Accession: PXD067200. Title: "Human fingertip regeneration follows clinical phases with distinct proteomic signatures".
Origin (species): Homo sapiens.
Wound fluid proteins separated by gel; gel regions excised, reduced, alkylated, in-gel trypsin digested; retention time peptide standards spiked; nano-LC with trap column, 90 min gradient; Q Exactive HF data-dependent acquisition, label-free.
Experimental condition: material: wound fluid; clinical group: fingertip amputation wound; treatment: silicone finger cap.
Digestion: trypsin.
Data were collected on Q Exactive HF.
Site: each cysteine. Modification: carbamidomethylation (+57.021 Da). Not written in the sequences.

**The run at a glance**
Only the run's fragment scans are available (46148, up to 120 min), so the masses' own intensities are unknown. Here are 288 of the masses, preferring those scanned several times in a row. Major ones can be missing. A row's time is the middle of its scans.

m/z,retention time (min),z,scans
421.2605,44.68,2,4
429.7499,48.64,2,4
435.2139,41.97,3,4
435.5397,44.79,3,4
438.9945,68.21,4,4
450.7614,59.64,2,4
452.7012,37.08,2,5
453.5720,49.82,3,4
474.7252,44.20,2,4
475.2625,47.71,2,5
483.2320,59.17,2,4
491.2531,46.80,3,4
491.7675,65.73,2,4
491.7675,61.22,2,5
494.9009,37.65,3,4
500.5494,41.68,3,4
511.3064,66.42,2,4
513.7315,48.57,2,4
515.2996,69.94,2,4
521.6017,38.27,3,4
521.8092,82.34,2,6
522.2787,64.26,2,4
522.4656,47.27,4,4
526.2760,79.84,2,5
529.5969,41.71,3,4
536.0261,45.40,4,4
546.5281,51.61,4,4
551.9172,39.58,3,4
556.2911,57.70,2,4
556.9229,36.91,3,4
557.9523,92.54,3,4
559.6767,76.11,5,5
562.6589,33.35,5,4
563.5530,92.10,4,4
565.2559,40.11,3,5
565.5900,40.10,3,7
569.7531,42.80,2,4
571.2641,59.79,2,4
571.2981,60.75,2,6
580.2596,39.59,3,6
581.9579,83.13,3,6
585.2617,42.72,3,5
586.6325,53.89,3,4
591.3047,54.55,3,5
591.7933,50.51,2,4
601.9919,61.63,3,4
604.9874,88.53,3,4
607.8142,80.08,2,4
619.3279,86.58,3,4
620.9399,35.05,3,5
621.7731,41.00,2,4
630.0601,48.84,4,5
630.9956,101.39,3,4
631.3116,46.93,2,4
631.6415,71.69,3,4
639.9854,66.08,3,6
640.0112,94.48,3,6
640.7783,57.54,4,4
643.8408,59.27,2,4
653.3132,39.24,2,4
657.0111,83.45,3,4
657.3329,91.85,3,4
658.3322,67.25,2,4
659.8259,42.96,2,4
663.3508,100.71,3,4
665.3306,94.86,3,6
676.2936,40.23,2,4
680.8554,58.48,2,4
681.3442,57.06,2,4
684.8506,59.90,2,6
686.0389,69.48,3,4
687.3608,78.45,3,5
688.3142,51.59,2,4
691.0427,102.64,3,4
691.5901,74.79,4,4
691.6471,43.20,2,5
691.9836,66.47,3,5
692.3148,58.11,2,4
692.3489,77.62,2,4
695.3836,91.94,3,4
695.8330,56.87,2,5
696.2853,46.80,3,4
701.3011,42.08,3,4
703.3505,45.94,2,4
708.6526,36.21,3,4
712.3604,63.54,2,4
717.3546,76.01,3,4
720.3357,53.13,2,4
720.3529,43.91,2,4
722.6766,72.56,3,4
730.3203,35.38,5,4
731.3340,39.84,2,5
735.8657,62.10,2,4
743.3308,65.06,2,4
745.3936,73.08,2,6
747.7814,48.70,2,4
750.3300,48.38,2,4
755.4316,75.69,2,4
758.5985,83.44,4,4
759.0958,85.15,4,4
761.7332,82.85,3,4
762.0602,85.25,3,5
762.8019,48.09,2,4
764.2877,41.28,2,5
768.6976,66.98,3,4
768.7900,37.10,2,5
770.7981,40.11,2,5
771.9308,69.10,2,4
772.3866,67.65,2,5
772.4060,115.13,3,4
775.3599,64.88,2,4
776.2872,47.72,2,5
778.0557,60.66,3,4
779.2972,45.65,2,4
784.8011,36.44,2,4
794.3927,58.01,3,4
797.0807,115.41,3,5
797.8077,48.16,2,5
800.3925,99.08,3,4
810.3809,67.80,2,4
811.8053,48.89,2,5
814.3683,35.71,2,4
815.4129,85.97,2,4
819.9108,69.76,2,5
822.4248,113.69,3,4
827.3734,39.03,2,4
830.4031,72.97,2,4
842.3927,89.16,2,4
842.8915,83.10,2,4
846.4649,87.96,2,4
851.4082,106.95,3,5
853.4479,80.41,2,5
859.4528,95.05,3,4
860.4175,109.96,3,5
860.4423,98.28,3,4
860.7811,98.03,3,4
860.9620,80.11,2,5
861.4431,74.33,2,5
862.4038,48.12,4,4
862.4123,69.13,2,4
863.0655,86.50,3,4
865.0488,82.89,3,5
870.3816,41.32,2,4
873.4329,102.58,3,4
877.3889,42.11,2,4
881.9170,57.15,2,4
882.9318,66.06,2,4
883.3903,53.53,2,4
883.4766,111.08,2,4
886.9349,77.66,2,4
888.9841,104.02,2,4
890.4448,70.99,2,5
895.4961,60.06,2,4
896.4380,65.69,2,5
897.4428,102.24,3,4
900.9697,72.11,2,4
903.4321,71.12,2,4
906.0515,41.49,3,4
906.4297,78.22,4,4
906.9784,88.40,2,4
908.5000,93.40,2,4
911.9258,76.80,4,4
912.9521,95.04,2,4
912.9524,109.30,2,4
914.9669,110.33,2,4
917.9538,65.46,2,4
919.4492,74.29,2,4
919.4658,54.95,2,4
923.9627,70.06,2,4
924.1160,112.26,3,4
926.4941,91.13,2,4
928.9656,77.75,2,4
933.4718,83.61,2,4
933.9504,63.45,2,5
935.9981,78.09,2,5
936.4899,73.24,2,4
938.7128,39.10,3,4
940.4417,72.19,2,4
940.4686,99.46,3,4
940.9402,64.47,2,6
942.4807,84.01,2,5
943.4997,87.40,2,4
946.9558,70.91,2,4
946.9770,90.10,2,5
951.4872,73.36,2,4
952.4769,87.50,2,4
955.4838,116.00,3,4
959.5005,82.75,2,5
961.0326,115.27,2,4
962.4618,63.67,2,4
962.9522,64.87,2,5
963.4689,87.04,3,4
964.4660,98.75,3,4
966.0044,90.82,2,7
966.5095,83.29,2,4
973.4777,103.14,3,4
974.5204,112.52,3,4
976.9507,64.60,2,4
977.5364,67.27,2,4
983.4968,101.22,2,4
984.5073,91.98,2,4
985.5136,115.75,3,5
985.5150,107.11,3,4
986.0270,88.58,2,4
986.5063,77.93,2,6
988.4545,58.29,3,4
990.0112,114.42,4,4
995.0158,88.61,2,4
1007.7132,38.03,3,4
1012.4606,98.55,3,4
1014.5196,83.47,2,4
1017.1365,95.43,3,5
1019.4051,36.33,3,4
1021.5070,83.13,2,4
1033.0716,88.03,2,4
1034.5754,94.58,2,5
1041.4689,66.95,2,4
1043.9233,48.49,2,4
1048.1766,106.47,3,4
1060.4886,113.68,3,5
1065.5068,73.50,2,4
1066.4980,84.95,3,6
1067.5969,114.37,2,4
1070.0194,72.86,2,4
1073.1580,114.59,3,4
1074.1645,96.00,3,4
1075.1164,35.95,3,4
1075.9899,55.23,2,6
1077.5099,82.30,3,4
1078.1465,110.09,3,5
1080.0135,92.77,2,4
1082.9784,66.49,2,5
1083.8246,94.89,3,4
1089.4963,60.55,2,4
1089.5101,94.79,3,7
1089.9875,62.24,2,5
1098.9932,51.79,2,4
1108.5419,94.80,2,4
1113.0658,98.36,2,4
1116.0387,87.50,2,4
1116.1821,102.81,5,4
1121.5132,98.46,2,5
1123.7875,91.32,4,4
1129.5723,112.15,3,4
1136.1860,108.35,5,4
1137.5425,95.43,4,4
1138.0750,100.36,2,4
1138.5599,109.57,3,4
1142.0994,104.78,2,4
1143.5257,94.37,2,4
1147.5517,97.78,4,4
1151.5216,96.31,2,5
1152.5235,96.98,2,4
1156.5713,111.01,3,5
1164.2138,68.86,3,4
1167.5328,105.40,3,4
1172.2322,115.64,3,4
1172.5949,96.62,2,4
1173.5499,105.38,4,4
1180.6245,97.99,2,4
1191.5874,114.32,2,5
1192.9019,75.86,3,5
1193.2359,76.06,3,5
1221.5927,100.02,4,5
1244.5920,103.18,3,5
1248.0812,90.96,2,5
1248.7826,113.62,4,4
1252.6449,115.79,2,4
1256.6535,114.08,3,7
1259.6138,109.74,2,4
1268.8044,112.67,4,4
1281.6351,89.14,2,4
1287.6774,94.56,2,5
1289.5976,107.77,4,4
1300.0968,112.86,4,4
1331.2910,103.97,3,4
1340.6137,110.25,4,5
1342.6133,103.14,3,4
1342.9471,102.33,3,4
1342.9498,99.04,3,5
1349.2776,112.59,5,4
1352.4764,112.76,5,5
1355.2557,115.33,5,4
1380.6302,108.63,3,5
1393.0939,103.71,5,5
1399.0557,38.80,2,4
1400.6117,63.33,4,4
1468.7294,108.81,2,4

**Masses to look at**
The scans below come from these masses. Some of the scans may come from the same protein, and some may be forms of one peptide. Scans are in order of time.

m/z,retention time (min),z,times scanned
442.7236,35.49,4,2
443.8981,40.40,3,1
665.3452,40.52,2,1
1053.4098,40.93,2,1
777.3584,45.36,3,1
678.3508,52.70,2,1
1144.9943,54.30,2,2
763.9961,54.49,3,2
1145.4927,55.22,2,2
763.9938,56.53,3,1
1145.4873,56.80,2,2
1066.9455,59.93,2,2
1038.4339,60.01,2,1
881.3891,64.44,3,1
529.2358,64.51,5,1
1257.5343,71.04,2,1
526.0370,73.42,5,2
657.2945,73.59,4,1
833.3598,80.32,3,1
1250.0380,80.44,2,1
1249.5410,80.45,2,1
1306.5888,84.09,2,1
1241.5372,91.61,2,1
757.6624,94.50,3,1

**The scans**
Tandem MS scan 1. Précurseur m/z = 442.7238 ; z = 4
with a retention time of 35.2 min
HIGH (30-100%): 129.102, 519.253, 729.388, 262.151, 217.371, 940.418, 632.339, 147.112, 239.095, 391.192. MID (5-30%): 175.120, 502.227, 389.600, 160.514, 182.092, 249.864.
Proposed sequence: SRHENTSQVPLQESR - 99%
From: Filaggrin (FLG, P20930)
Annotated peaks: 175.12 y1; 262.15 y2; 391.19 y3; 502.23 y4-NH3; 519.25 y4; 632.34 y5; 729.39 y6; 940.42 b8

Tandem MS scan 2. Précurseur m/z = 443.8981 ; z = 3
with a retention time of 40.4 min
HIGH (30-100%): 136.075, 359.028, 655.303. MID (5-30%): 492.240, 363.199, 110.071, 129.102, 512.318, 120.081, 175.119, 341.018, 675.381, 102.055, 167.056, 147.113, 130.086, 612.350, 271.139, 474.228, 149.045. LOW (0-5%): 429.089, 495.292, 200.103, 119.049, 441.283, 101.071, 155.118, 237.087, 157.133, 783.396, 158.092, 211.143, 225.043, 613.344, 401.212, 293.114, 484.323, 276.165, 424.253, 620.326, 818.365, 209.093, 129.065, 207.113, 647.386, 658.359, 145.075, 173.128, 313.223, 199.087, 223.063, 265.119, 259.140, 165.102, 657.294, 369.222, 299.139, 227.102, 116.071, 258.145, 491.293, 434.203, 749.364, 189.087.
Proposed sequence: KLAQAYYESTR - 99%
From: Filaggrin (FLG, P20930)
Annotated peaks: 101.07 imm Q; 102.06 imm E; 136.08 imm Y; 158.09 y1-NH3; 175.12 y1; 189.09 int. ST; 200.10 int. AQ; 259.14 y2-NH3; 265.12 int. YE-CO; 271.14 int. AQA; 276.17 y2; 293.11 int. YE; 313.22 b3; 363.20 y3; 424.25 b4-NH3; 434.20 int. AQAY; 441.28 b4; 474.23 y4-H2O; 484.32 a5; 492.24 y4; 495.29 b5-NH3; 512.32 b5; 647.39 a6; 655.30 y5; 658.36 b6-NH3; 675.38 b6; 818.37 y6

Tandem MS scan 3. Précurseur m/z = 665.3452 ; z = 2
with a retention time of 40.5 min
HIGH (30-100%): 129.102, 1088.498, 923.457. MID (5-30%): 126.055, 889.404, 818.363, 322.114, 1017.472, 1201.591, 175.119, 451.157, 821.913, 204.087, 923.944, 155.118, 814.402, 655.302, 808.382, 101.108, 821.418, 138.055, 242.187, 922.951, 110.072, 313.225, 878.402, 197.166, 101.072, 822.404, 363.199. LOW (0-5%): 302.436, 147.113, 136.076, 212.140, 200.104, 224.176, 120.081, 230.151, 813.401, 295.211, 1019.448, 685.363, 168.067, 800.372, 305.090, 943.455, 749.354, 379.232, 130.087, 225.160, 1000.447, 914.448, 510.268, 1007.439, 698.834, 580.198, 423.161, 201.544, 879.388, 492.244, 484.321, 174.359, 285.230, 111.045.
The same neutral mass as scan 2, in a different charge state and at about the same time. Shared peaks include that scan's b3, y1, y3, y4, y5 and y6.
Proposed sequence: KLAQAYYESTR - 99%
From: Filaggrin (FLG, P20930)
Annotated peaks: 101.07 imm Q; 101.11 a1; 136.08 imm Y; 175.12 y1; 224.18 b2-H2O; 225.16 b2-NH3; 242.19 b2; 285.23 a3; 295.21 b3-H2O; 313.23 b3; 363.20 y3; 492.24 y4; 655.30 y5; 800.37 y6-H2O; 818.36 y6; 821.42 b7-NH3; 889.40 y7; 1000.45 y8-NH3; 1017.47 y8; 1088.50 y9; 1201.59 y10

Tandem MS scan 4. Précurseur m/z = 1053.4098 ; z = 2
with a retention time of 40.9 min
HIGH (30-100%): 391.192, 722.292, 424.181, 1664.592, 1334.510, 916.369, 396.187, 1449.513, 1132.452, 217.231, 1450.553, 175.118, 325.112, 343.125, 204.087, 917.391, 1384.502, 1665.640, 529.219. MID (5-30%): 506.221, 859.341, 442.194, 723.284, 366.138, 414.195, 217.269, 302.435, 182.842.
Proposed sequence: (pyro)-QGSSVSQDSDSEGHSEDSER - 99%
From: Filaggrin (FLG, P20930)
Annotated peaks: 175.12 y1; 325.11 b4-H2O; 343.13 b4; 391.19 y3; 414.20 a5; 424.18 b5-H2O; 442.19 b5; 506.22 y4; 529.22 b6; 722.29 y6; 859.34 b9; 916.37 y8; 1132.45 y10; 1334.51 y12; 1384.50 b14; 1449.51 y13

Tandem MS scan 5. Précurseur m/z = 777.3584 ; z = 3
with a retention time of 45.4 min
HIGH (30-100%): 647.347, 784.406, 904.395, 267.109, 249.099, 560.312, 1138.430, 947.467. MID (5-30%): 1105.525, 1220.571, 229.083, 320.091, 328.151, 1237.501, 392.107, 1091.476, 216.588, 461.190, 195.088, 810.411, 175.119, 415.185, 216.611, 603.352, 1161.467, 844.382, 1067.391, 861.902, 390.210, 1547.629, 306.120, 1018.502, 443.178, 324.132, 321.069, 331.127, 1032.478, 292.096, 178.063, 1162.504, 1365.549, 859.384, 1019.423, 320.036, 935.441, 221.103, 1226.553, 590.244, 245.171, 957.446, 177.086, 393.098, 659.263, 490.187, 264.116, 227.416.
Proposed sequence: EHGHFSSLSQDSAYHSGIQSR - 99%
From: Filaggrin (FLG, P20930)
Annotated peaks: 175.12 y1; 195.09 int. HG; 249.10 b2-H2O; 267.11 b2; 306.12 b3-H2O; 324.13 b3; 331.13 int. SQD; 390.21 y3; 443.18 b4-H2O; 461.19 b4; 560.31 y5; 590.24 b5-H2O; 647.35 y6; 784.41 y7; 861.90 y16²⁺; 935.44 y17²⁺; 947.47 y8; 1018.50 y9; 1032.48 y19²⁺; 1105.53 y10; 1220.57 y11

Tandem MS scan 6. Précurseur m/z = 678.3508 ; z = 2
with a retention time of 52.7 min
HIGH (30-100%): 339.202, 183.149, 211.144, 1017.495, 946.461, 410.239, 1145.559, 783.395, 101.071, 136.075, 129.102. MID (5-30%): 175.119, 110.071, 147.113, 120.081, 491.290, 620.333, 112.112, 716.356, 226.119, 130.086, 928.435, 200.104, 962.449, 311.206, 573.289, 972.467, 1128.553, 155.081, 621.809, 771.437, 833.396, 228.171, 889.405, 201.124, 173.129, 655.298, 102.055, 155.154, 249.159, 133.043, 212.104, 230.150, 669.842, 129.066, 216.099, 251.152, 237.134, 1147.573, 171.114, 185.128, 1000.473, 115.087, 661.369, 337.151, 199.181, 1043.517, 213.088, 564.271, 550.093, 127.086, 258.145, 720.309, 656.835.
Proposed sequence: (+26)-LAQAYYESTRK - 75%
From: Filaggrin (FLG, P20930), if the peptide is right
Annotated peaks: 101.07 imm Q; 102.06 imm E; 112.11 a1; 129.10 y1-H2O; 130.09 y1-NH3; 136.08 imm Y; 147.11 y1; 183.15 a2; 200.10 int. AQ; 211.14 b2; 311.21 a3; 339.20 b3; 410.24 b4; 491.29 y4; 564.27 y9-H2O²⁺; 573.29 y9²⁺; 620.33 y5; 669.84 precursor-NH3²⁺; 783.40 y6; 928.44 y7-H2O; 946.46 y7; 1000.47 y8-NH3; 1017.50 y8; 1145.56 y9

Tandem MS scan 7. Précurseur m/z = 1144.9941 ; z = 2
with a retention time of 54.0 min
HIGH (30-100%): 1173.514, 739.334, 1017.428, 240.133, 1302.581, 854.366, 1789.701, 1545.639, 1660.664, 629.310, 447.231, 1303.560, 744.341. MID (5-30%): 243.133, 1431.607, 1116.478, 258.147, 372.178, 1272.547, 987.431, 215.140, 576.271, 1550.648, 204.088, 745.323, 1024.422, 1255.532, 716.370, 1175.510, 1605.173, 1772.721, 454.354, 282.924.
Proposed sequence: LEEKEDNEEGVYDYENTGR - 99%
From: Filaggrin (FLG, P20930)
Annotated peaks: 215.14 a2; 240.13 int. EK-H2O; 243.13 b2; 258.15 int. EK; 372.18 b3; 447.23 y4; 576.27 y5; 629.31 b5; 739.33 y6; 744.34 b6; 854.37 y7; 987.43 b8; 1017.43 y8; 1116.48 b9; 1173.51 b10; 1255.53 b11-NH3; 1272.55 b11; 1302.58 y11; 1431.61 y12; 1545.64 y13; 1550.65 b13; 1660.66 y14; 1772.72 y15-NH3; 1789.70 y15

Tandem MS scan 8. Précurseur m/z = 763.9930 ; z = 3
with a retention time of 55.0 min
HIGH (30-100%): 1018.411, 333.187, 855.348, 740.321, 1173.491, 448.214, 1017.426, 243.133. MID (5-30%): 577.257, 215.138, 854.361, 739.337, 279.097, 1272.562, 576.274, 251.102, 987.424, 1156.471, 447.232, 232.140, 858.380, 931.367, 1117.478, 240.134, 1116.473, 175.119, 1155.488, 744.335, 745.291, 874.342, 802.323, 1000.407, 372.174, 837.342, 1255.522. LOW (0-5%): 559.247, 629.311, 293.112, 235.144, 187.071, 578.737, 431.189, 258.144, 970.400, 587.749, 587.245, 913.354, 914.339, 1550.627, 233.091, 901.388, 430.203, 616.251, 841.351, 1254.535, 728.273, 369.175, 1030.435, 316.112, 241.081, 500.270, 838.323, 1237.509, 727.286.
Against scan 7, the neutral mass is about 0.98 Da heavier. Recurring here: that scan's b3, b5, b6, b8, b9, b10, b11 and b13. Shifted by that mass: that scan's y4 to 448.21, y5 to 577.26, y6 to 740.32, y7 to 855.35, y8 to 1018.41.
Proposed sequence: LEEKEDNEEGVYDYEN(deam)TGR - 99%
From: Filaggrin (FLG, P20930)
Annotated peaks: 175.12 y1; 187.07 int. EG; 215.14 a2; 232.14 y2; 240.13 int. EK-H2O; 243.13 b2; 251.10 int. YD-CO; 258.14 int. EK; 279.10 int. YD; 293.11 int. YE; 316.11 int. EEG; 333.19 y3; 372.17 b3; 430.20 y4-H2O; 431.19 y4-NH3; 448.21 y4; 500.27 b4; 559.25 y9²⁺; 577.26 y5; 578.74 b10-NH3²⁺; 587.25 b10²⁺; 587.75 y10²⁺; 629.31 b5; 740.32 y6; 744.34 b6; 837.34 y7-H2O; 838.32 y7-NH3; 841.35 b7-NH3; 855.35 y7; 858.38 b7; 913.35 b15-NH3²⁺; 970.40 b8-NH3; 987.42 b8; 1000.41 y8-H2O; 1018.41 y8; 1116.47 b9; 1117.48 y9; 1155.49 b10-H2O; 1156.47 b10-NH3; 1173.49 b10; 1254.54 b11-H2O; 1255.52 b11-NH3; 1272.56 b11; 1550.63 b13

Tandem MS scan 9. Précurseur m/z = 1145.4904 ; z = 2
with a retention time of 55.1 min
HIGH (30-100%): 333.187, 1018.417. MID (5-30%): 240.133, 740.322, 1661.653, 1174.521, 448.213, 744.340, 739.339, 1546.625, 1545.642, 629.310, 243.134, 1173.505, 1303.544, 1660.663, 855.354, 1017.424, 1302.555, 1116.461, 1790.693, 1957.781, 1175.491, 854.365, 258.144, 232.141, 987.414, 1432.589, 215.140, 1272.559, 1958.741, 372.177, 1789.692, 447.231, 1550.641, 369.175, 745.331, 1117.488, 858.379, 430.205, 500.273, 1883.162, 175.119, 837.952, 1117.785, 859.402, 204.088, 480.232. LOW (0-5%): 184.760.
The same neutral mass as scan 8, at another charge and at about the same time. Shared peaks include that scan's y1, y2, y3, y4, y6, y7, y8 and y9.
Proposed sequence: LEEKEDNEEGVYDYEN(deam)TGR - 98%
From: Filaggrin (FLG, P20930)
Annotated peaks: 175.12 y1; 215.14 a2; 232.14 y2; 240.13 int. EK-H2O; 243.13 b2; 258.14 int. EK; 333.19 y3; 372.18 b3; 430.21 y4-H2O; 448.21 y4; 500.27 b4; 629.31 b5; 740.32 y6; 744.34 b6; 855.35 y7; 858.38 b7; 987.41 b8; 1018.42 y8; 1116.46 b9; 1117.49 y9; 1173.51 b10; 1174.52 y10; 1272.56 b11; 1303.54 y11; 1432.59 y12; 1546.63 y13; 1550.64 b13; 1661.65 y14; 1790.69 y15; 1957.78 b16

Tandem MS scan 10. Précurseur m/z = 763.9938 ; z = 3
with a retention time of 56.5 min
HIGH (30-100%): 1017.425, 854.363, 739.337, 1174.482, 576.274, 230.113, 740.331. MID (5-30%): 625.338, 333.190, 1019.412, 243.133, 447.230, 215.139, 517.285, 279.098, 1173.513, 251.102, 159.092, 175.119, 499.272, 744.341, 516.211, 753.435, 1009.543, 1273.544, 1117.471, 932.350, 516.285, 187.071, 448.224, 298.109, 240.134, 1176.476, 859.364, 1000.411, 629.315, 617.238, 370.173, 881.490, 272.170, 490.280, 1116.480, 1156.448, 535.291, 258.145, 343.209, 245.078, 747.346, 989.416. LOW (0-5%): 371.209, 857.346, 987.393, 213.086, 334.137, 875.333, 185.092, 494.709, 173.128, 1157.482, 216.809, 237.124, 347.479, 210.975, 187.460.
Same precursor as scan 8, but 2 min later. A modification may sit on another residue here, which would move the fragments between the two sites. Recurring here: scan 8's b2, b5, b6, y1 and y3.
Proposed sequence: LEEKEDN(deam)EEGVYDYENTGR - 98%
From: Filaggrin (FLG, P20930)
Annotated peaks: 175.12 y1; 187.07 int. EG; 215.14 a2; 240.13 int. EK-H2O; 243.13 b2; 245.08 int. ED; 251.10 int. YD-CO; 258.15 int. EK; 279.10 int. YD; 333.19 y3; 370.17 y6²⁺; 447.23 y4; 494.71 b8²⁺; 576.27 y5; 629.32 b5; 739.34 y6; 744.34 b6; 854.36 y7; 859.36 b7; 1000.41 y8-NH3; 1017.43 y8; 1173.51 y10; 1174.48 b10; 1273.54 b11

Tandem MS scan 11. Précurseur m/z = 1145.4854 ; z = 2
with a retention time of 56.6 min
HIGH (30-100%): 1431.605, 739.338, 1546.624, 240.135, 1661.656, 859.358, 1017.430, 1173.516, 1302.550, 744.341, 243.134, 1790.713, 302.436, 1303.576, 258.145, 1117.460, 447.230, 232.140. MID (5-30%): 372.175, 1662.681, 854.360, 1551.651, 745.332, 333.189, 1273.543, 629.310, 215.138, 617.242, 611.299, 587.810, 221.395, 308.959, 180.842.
Same neutral mass as scan 8, in a different charge state, but 2 min later. A modification may sit on another residue here, which would move the fragments between the two sites. Shared peaks include scan 8's b2, b3, b5, b6, y2 and y3.
Proposed sequence: LEEKEDN(deam)EEGVYDYENTGR - 99%
From: Filaggrin (FLG, P20930)
Annotated peaks: 215.14 a2; 232.14 y2; 240.14 int. EK-H2O; 243.13 b2; 258.15 int. EK; 333.19 y3; 372.18 b3; 447.23 y4; 611.30 b5-H2O; 629.31 b5; 739.34 y6; 744.34 b6; 854.36 y7; 859.36 b7; 1017.43 y8; 1117.46 b9; 1173.52 y10; 1273.54 b11; 1302.55 y11; 1431.61 y12; 1546.62 y13; 1551.65 b13; 1661.66 y14; 1790.71 y15

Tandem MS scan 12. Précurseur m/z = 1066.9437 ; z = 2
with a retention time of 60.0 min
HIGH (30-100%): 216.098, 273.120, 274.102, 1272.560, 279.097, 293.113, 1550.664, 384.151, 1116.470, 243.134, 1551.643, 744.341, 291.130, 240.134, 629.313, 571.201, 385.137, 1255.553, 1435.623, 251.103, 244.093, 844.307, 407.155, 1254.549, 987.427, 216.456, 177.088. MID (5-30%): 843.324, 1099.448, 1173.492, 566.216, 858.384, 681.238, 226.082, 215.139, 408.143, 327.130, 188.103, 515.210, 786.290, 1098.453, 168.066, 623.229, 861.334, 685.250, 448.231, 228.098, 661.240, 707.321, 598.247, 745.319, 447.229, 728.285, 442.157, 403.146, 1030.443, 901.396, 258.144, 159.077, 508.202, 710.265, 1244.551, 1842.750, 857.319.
Compared with scan 7, this peptide measures about 156.10 Da lighter. Recurring here: scan 7's b2, b5, b6, b8, b9, b10 and b11. Moved by the same mass: scan 7's y4 to 291.13 (y3 here), y8 to 861.33 (y7 here).
Proposed sequence: LEEKEDNEEGVYDYENTG - 99%
From: Filaggrin (FLG, P20930)
Annotated peaks: 159.08 y2-H2O; 177.09 y2; 188.10 int. NT-CO; 215.14 a2; 216.10 int. NT; 226.08 int. NE-H2O; 240.13 int. EK-H2O; 243.13 b2; 244.09 int. NE; 251.10 int. YD-CO; 258.14 int. EK; 273.12 y3-H2O; 274.10 y3-NH3; 279.10 int. YD; 291.13 y3; 293.11 int. YE; 403.15 y4-NH3; 407.16 int. YEN; 408.14 int. DYE; 508.20 int. YENT; 571.20 int. YDYE; 629.31 b5; 681.24 y6-NH3; 744.34 b6; 843.32 y7-H2O; 844.31 y7-NH3; 858.38 b7; 861.33 y7; 987.43 b8; 1098.45 b9-H2O; 1099.45 b9-NH3; 1116.47 b9; 1173.49 b10; 1254.55 b11-H2O; 1255.55 b11-H2O+i; 1272.56 b11; 1435.62 b12; 1842.75 b15

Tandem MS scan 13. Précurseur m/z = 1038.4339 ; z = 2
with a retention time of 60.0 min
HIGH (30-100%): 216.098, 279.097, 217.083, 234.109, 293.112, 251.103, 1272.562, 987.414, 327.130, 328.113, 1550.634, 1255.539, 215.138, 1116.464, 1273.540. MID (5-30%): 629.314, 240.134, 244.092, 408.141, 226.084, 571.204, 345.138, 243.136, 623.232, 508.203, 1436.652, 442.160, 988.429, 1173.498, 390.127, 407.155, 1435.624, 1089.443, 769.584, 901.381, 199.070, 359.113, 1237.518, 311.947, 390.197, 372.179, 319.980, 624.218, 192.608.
Compared with scan 12, the neutral mass is about 57.02 Da lighter. The peaks in common include that scan's b2, b5, b8, b9, b10, b11 and b12. Moved by the same mass: that scan's y3 to 234.11 (y2 here).
Proposed sequence: LEEKEDNEEGVYDYENT - 99%
From: Filaggrin (FLG, P20930)
Annotated peaks: 215.14 a2; 216.10 y2-H2O; 217.08 y2-NH3; 226.08 int. NE-H2O; 234.11 y2; 243.14 b2; 244.09 int. NE; 251.10 int. YD-CO; 279.10 int. YD; 293.11 int. YE; 345.14 y3-H2O; 372.18 b3; 407.16 int. YEN; 408.14 int. DYE; 442.16 int. YDY; 508.20 y4-H2O; 571.20 int. YDYE; 623.23 y5-H2O; 624.22 y5-NH3; 629.31 b5; 987.41 b8; 1089.44 y9; 1116.46 b9; 1173.50 b10; 1255.54 b11-NH3; 1272.56 b11; 1435.62 b12; 1550.63 b13

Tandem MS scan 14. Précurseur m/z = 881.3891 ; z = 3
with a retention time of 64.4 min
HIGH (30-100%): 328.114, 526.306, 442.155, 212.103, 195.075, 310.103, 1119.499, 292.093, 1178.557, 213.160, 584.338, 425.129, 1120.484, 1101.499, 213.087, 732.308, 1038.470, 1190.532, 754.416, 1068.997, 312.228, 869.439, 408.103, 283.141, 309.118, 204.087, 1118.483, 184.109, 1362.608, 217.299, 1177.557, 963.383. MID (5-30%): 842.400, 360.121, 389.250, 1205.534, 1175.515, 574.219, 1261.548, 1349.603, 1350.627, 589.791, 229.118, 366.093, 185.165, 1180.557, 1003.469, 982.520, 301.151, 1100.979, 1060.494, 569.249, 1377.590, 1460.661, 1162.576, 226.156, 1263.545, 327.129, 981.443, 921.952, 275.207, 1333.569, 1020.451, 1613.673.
Proposed sequence: NPDDPDM(ox)VDVFM(ox)DHLDIDHNKK - 90%
From: Filaggrin (FLG, P20930)
Annotated peaks: 184.11 a2; 195.08 b2-NH3; 212.10 b2; 275.21 y2; 309.12 b3-H2O; 310.10 b3-NH3; 327.13 b3; 328.11 int. PDD; 360.12 int. PDM(ox); 389.25 y3; 425.13 b4-NH3; 442.16 b4; 526.31 y4; 574.22 int. PDM(ox)VD; 754.42 y6; 869.44 y7; 982.52 y8

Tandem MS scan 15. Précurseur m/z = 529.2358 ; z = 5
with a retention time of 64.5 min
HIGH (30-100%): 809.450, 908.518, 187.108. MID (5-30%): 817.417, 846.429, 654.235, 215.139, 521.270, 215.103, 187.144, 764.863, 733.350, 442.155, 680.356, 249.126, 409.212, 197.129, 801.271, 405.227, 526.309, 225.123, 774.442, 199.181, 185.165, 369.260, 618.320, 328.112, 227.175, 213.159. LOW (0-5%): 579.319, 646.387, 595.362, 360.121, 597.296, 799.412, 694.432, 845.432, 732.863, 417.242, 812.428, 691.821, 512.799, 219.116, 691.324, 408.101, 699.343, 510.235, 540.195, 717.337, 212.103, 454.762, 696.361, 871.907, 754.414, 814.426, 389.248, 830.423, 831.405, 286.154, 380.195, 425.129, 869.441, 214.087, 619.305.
Same neutral mass as scan 14, in a different charge state and at about the same time. The peaks in common include scan 14's b2, b4, y3, y4, y6 and y7.
Proposed sequence: NPDDPDM(ox)VDVFM(ox)DHLDIDHNKK - 90%
From: Filaggrin (FLG, P20930)
Annotated peaks: 212.10 b2; 389.25 y3; 425.13 b4-NH3; 442.16 b4; 510.24 y12³⁺; 526.31 y4; 654.24 b6; 691.32 y11²⁺; 691.82 y11²⁺+i; 732.86 y12-CH4SO²⁺; 754.41 y6; 764.86 y12²⁺; 801.27 b7; 869.44 y7; 871.91 y14²⁺

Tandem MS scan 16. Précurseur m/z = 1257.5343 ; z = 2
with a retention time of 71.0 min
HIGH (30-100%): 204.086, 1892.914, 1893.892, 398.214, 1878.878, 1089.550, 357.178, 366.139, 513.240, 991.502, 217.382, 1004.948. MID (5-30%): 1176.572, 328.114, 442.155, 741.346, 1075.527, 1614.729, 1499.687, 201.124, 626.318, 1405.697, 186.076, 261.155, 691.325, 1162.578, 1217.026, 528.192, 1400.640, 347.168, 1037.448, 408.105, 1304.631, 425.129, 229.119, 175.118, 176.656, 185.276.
Against scan 15, the neutral mass is about 128.09 Da lighter. Shared peaks include scan 15's b4. Moved by the same mass: scan 15's y3 to 261.16 (y2 here), y4 to 398.21 (y3 here), y6 to 626.32 (y5 here), y7 to 741.35 (y6 here).
Proposed sequence: NPDDPDM(ox)VDVFM(ox)DHLDIDHNK - 99%
From: Filaggrin (FLG, P20930)
Annotated peaks: 261.16 y2; 328.11 int. PDD; 398.21 y3; 425.13 b4-NH3; 442.16 b4; 513.24 y4; 626.32 y5; 741.35 y6; 991.50 y8; 1400.64 y11; 1499.69 y12; 1614.73 y13

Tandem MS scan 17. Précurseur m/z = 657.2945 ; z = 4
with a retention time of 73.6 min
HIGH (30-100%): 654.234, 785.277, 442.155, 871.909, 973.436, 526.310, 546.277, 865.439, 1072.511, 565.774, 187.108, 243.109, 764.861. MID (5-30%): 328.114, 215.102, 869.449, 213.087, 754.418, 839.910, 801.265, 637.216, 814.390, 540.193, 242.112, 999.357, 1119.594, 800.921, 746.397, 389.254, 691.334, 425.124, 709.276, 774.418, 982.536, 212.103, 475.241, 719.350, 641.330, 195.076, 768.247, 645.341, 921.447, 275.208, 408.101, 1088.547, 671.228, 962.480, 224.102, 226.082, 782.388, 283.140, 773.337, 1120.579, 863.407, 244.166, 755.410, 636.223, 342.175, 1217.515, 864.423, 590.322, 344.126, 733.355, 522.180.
Compared with scan 15, the neutral mass is about 15.99 Da lighter. Shared peaks include scan 15's b6, y3, y4, y6, y7, y11²⁺, y12²⁺ and y14²⁺. Moved by the same mass: scan 15's b7 to 785.28.
Proposed sequence: NPDDPDMVDVFM(ox)DHLDIDHNKK - 98%
From: Filaggrin (FLG, P20930)
Annotated peaks: 187.11 int. VD-CO; 195.08 b2-NH3; 212.10 b2; 213.09 int. PD; 215.10 int. VD; 275.21 y2; 328.11 int. PDD; 344.13 int. PDM; 389.25 y3; 425.12 b4-NH3; 442.16 b4; 522.18 b5-NH3; 526.31 y4; 540.19 int. PDDPD; 636.22 b6-H2O; 637.22 b6-NH3; 641.33 y5; 654.23 b6; 691.33 y11²⁺; 754.42 y6; 764.86 y12²⁺; 768.25 b7-NH3; 785.28 b7; 814.39 y13²⁺; 839.91 y14-CH4SO²⁺; 863.41 y14-NH3²⁺; 869.45 y7; 871.91 y14²⁺; 921.45 y15²⁺; 982.54 y8; 999.36 b9; 1119.59 y9

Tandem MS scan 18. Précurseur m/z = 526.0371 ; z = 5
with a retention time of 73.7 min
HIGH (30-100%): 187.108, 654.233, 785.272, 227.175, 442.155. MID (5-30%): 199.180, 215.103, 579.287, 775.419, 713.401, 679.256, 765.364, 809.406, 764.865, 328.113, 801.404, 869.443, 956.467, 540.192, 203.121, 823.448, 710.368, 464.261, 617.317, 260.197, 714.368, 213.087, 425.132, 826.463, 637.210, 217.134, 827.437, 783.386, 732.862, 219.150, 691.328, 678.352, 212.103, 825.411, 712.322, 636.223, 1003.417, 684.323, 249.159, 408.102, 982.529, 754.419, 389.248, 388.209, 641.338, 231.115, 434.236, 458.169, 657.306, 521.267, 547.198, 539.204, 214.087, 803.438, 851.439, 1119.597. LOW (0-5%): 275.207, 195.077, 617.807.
The same neutral mass as scan 17, at another charge and at about the same time. The peaks in common include that scan's y3, y5, y6, y7, y8, y9, y11²⁺ and y12²⁺.
Proposed sequence: NPDDPDMVDVFM(ox)DHLDIDHNKK - 99%
From: Filaggrin (FLG, P20930)
Annotated peaks: 195.08 b2-NH3; 212.10 b2; 275.21 y2; 328.11 int. PDD; 389.25 y3; 425.13 b4-NH3; 442.16 b4; 539.20 b5; 540.19 int. PDDPD; 547.20 int. FM(ox)DH; 617.81 y10²⁺; 636.22 b6-H2O; 637.21 b6-NH3; 641.34 y5; 654.23 b6; 691.33 y11²⁺; 732.86 y12-CH4SO²⁺; 754.42 y6; 764.87 y12²⁺; 765.36 y12²⁺+i; 785.27 b7; 851.44 y7-H2O; 869.44 y7; 982.53 y8; 1119.60 y9

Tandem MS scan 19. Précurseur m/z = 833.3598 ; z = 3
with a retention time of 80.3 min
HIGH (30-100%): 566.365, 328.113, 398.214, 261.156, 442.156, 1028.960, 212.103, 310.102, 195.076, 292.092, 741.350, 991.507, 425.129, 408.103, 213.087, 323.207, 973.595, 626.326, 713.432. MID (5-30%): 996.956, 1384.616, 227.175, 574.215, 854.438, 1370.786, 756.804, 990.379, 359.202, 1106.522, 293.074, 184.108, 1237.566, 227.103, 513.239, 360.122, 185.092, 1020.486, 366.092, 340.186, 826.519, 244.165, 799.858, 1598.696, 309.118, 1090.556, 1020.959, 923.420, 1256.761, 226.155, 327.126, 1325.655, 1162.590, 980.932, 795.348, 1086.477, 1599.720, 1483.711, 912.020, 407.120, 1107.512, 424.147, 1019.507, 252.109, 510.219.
Compared with scan 16, the neutral mass is about 16.00 Da lighter. Recurring here: scan 16's b4, y2, y3, y4, y5, y6 and y8. Moved by the same mass: scan 16's y11 to 1384.62, y12 to 1483.71.
Proposed sequence: NPDDPDM(ox)VDVFMDHLDIDHNK - 99%
From: Filaggrin (FLG, P20930)
Annotated peaks: 184.11 a2; 185.09 int. PD-CO; 195.08 b2-NH3; 212.10 b2; 213.09 int. PD; 252.11 int. HN; 261.16 y2; 309.12 b3-H2O; 310.10 b3-NH3; 327.13 b3; 328.11 int. PDD; 360.12 int. PDM(ox); 398.21 y3; 424.15 b4-H2O; 425.13 b4-NH3; 442.16 b4; 513.24 y4; 574.22 int. PDM(ox)VD; 626.33 y5; 741.35 y6; 795.35 y20³⁺; 799.86 y13²⁺; 854.44 y7; 991.51 y8; 996.96 y17-CH4SO²⁺; 1028.96 y17²⁺; 1086.48 y18²⁺; 1106.52 y9; 1237.57 y10; 1384.62 y11; 1483.71 y12; 1598.70 y13

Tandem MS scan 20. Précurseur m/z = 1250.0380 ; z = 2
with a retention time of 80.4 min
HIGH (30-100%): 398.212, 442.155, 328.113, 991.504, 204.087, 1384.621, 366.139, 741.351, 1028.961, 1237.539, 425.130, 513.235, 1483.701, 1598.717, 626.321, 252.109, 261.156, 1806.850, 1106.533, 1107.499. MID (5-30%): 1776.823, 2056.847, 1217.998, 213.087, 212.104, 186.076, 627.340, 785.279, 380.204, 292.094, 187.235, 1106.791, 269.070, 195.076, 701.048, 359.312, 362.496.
Proposed sequence: NPDDPDM(ox)VDVFMDHLDIDHNK picked at isotope +1 - 95%
From: Filaggrin (FLG, P20930)
Annotated peaks: 195.08 b2-NH3; 212.10 b2; 213.09 int. PD; 252.11 int. HN; 261.16 y2; 328.11 int. PDD; 380.20 y3-H2O; 398.21 y3; 425.13 b4-NH3; 442.16 b4; 513.24 y4; 626.32 y5; 741.35 y6; 991.50 y8; 1028.96 y17²⁺; 1106.53 y9; 1237.54 y10; 1384.62 y11; 1483.70 y12; 1598.72 y13

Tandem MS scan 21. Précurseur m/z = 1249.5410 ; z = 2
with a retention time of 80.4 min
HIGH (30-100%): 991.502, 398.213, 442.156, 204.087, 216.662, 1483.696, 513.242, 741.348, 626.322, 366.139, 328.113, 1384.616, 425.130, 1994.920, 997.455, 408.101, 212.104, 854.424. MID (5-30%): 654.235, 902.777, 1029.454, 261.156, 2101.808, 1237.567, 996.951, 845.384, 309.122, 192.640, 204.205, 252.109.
Same neutral mass as scan 19, in a different charge state and at about the same time. Shared peaks include scan 19's y4, y5, y6, y7, y8, y10, y11 and y12.
Proposed sequence: NPDDPDM(ox)VDVFMDHLDIDHNK - 90%
From: Filaggrin (FLG, P20930)
Annotated peaks: 212.10 b2; 252.11 int. HN; 261.16 y2; 309.12 b3-H2O; 328.11 int. PDD; 398.21 y3; 425.13 b4-NH3; 442.16 b4; 513.24 y4; 626.32 y5; 654.24 b6; 741.35 y6; 854.42 y7; 991.50 y8; 1237.57 y10; 1384.62 y11; 1483.70 y12

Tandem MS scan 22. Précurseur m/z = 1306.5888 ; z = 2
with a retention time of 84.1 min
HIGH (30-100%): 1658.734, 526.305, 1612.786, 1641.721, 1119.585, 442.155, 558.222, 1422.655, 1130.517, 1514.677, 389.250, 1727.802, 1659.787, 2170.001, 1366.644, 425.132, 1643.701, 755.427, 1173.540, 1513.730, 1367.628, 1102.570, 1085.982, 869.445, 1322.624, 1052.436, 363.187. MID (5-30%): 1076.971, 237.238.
Proposed sequence: NPDDPDMVDVFMDHLDIDHNKK picked at isotope +2 - 60%
From: Filaggrin (FLG, P20930), if the peptide is right
Annotated peaks: 389.25 y3; 425.13 b4-NH3; 442.16 b4; 526.31 y4; 558.22 int. PDMVD; 869.45 y7; 1102.57 y9-NH3; 1119.59 y9

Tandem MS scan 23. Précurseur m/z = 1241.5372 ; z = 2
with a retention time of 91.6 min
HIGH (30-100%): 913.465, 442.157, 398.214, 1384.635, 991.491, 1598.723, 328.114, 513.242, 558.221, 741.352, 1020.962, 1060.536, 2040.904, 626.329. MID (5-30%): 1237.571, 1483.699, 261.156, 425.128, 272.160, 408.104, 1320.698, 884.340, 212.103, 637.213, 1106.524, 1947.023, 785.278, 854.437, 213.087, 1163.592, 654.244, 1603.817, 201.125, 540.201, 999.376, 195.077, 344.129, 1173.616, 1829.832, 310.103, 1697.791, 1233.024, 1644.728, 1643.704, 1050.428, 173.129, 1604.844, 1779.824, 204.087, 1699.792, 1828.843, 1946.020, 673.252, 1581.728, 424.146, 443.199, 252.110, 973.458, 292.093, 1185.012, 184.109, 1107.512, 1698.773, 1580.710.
Relative to scan 19, the neutral mass is about 16.00 Da lighter. Shared peaks include that scan's y6, y7, y8, y9, y10, y11, y12 and y13. Shifted by that mass, divided by the ion's charge: scan 19's y17²⁺ to 1020.96.
Proposed sequence: NPDDPDMVDVFMDHLDIDHNK - 99%
From: Filaggrin (FLG, P20930)
Annotated peaks: 184.11 a2; 195.08 b2-NH3; 212.10 b2; 213.09 int. PD; 252.11 int. HN; 261.16 y2; 310.10 b3-NH3; 328.11 int. PDD; 344.13 int. PDM; 398.21 y3; 424.15 b4-H2O; 425.13 b4-NH3; 442.16 b4; 443.20 int. PDMV; 513.24 y4; 558.22 int. PDMVD; 626.33 y5; 637.21 b6-NH3; 654.24 b6; 741.35 y6; 785.28 b7; 854.44 y7; 884.34 b8; 991.49 y8; 999.38 b9; 1020.96 y17²⁺; 1106.52 y9; 1233.02 precursor-NH3²⁺; 1237.57 y10; 1384.64 y11; 1483.70 y12; 1580.71 y13-H2O; 1598.72 y13; 1697.79 y14; 1828.84 y15; 1829.83 y15+i; 2040.90 y17

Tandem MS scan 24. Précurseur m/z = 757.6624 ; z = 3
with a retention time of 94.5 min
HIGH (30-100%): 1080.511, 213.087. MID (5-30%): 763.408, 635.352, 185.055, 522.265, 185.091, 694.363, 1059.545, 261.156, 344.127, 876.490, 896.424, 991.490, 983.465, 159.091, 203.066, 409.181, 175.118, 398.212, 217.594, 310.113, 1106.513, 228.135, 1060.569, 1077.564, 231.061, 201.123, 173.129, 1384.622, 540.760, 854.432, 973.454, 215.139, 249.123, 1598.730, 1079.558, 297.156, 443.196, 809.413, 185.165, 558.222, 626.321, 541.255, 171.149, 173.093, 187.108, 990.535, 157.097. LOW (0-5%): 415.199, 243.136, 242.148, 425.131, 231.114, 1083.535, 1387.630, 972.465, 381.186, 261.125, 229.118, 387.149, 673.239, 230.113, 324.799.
Relative to scan 23, this peptide measures about 211.09 Da lighter. Recurring here: that scan's y2, y3, y5, y7, y8, y9, y11 and y13. Moved by the same mass: that scan's b4 to 231.06 (b2 here), b8 to 673.24 (b6 here).
Proposed sequence: DDPDMVDVFMDHLDIDHNK - 99%
From: Filaggrin (FLG, P20930)
Annotated peaks: 203.07 a2; 231.06 b2; 261.16 y2; 381.19 y3-NH3; 398.21 y3; 425.13 b4-H2O; 626.32 y5; 673.24 b6; 854.43 y7; 991.49 y8; 1106.51 y9; 1384.62 y11; 1598.73 y13

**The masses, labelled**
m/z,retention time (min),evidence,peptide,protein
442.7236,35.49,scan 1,SRHENTSQVPLQESR,FLG
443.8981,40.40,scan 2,KLAQAYYESTR,FLG
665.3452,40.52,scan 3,KLAQAYYESTR,FLG
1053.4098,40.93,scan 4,(pyro)-QGSSVSQDSDSEGHSEDSER,FLG
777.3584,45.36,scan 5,EHGHFSSLSQDSAYHSGIQSR,FLG
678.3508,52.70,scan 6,(+26)-LAQAYYESTRK (uncertain),"FLG, if the peptide is right"
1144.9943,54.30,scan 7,LEEKEDNEEGVYDYENTGR,FLG
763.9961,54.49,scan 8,LEEKEDNEEGVYDYEN(deam)TGR,FLG
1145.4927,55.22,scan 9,LEEKEDNEEGVYDYEN(deam)TGR,FLG
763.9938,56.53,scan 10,LEEKEDN(deam)EEGVYDYENTGR,FLG
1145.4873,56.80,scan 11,LEEKEDN(deam)EEGVYDYENTGR,FLG
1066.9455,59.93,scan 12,LEEKEDNEEGVYDYENTG,FLG
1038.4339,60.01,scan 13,LEEKEDNEEGVYDYENT,FLG
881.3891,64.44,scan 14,NPDDPDM(ox)VDVFM(ox)DHLDIDHNKK,FLG
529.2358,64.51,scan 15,NPDDPDM(ox)VDVFM(ox)DHLDIDHNKK,FLG
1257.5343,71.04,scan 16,NPDDPDM(ox)VDVFM(ox)DHLDIDHNK,FLG
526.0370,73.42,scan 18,NPDDPDMVDVFM(ox)DHLDIDHNKK,FLG
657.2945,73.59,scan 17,NPDDPDMVDVFM(ox)DHLDIDHNKK,FLG
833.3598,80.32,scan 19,NPDDPDM(ox)VDVFMDHLDIDHNK,FLG
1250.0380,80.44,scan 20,NPDDPDM(ox)VDVFMDHLDIDHNK picked at isotope +1,FLG
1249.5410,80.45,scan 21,NPDDPDM(ox)VDVFMDHLDIDHNK,FLG
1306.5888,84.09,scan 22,NPDDPDMVDVFMDHLDIDHNKK picked at isotope +2 (uncertain),"FLG, if the peptide is right"
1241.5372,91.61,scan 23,NPDDPDMVDVFMDHLDIDHNK,FLG
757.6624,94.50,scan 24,DDPDMVDVFMDHLDIDHNK,FLG

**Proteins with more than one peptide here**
- Scans 1, 2, 3, 4, 5, 7, 8, 9, 10, 11, 12, 13, 14, 15, 16, 17, 18, 19, 20, 21, 23 and 24: 10 peptides of Filaggrin (FLG, P20930). These scans cover residues 47-68, 80-90, 204-222, 274-288, 942-961 and 3927-3947 of its 4061 residues. Scans 6 and 22 may belong here too.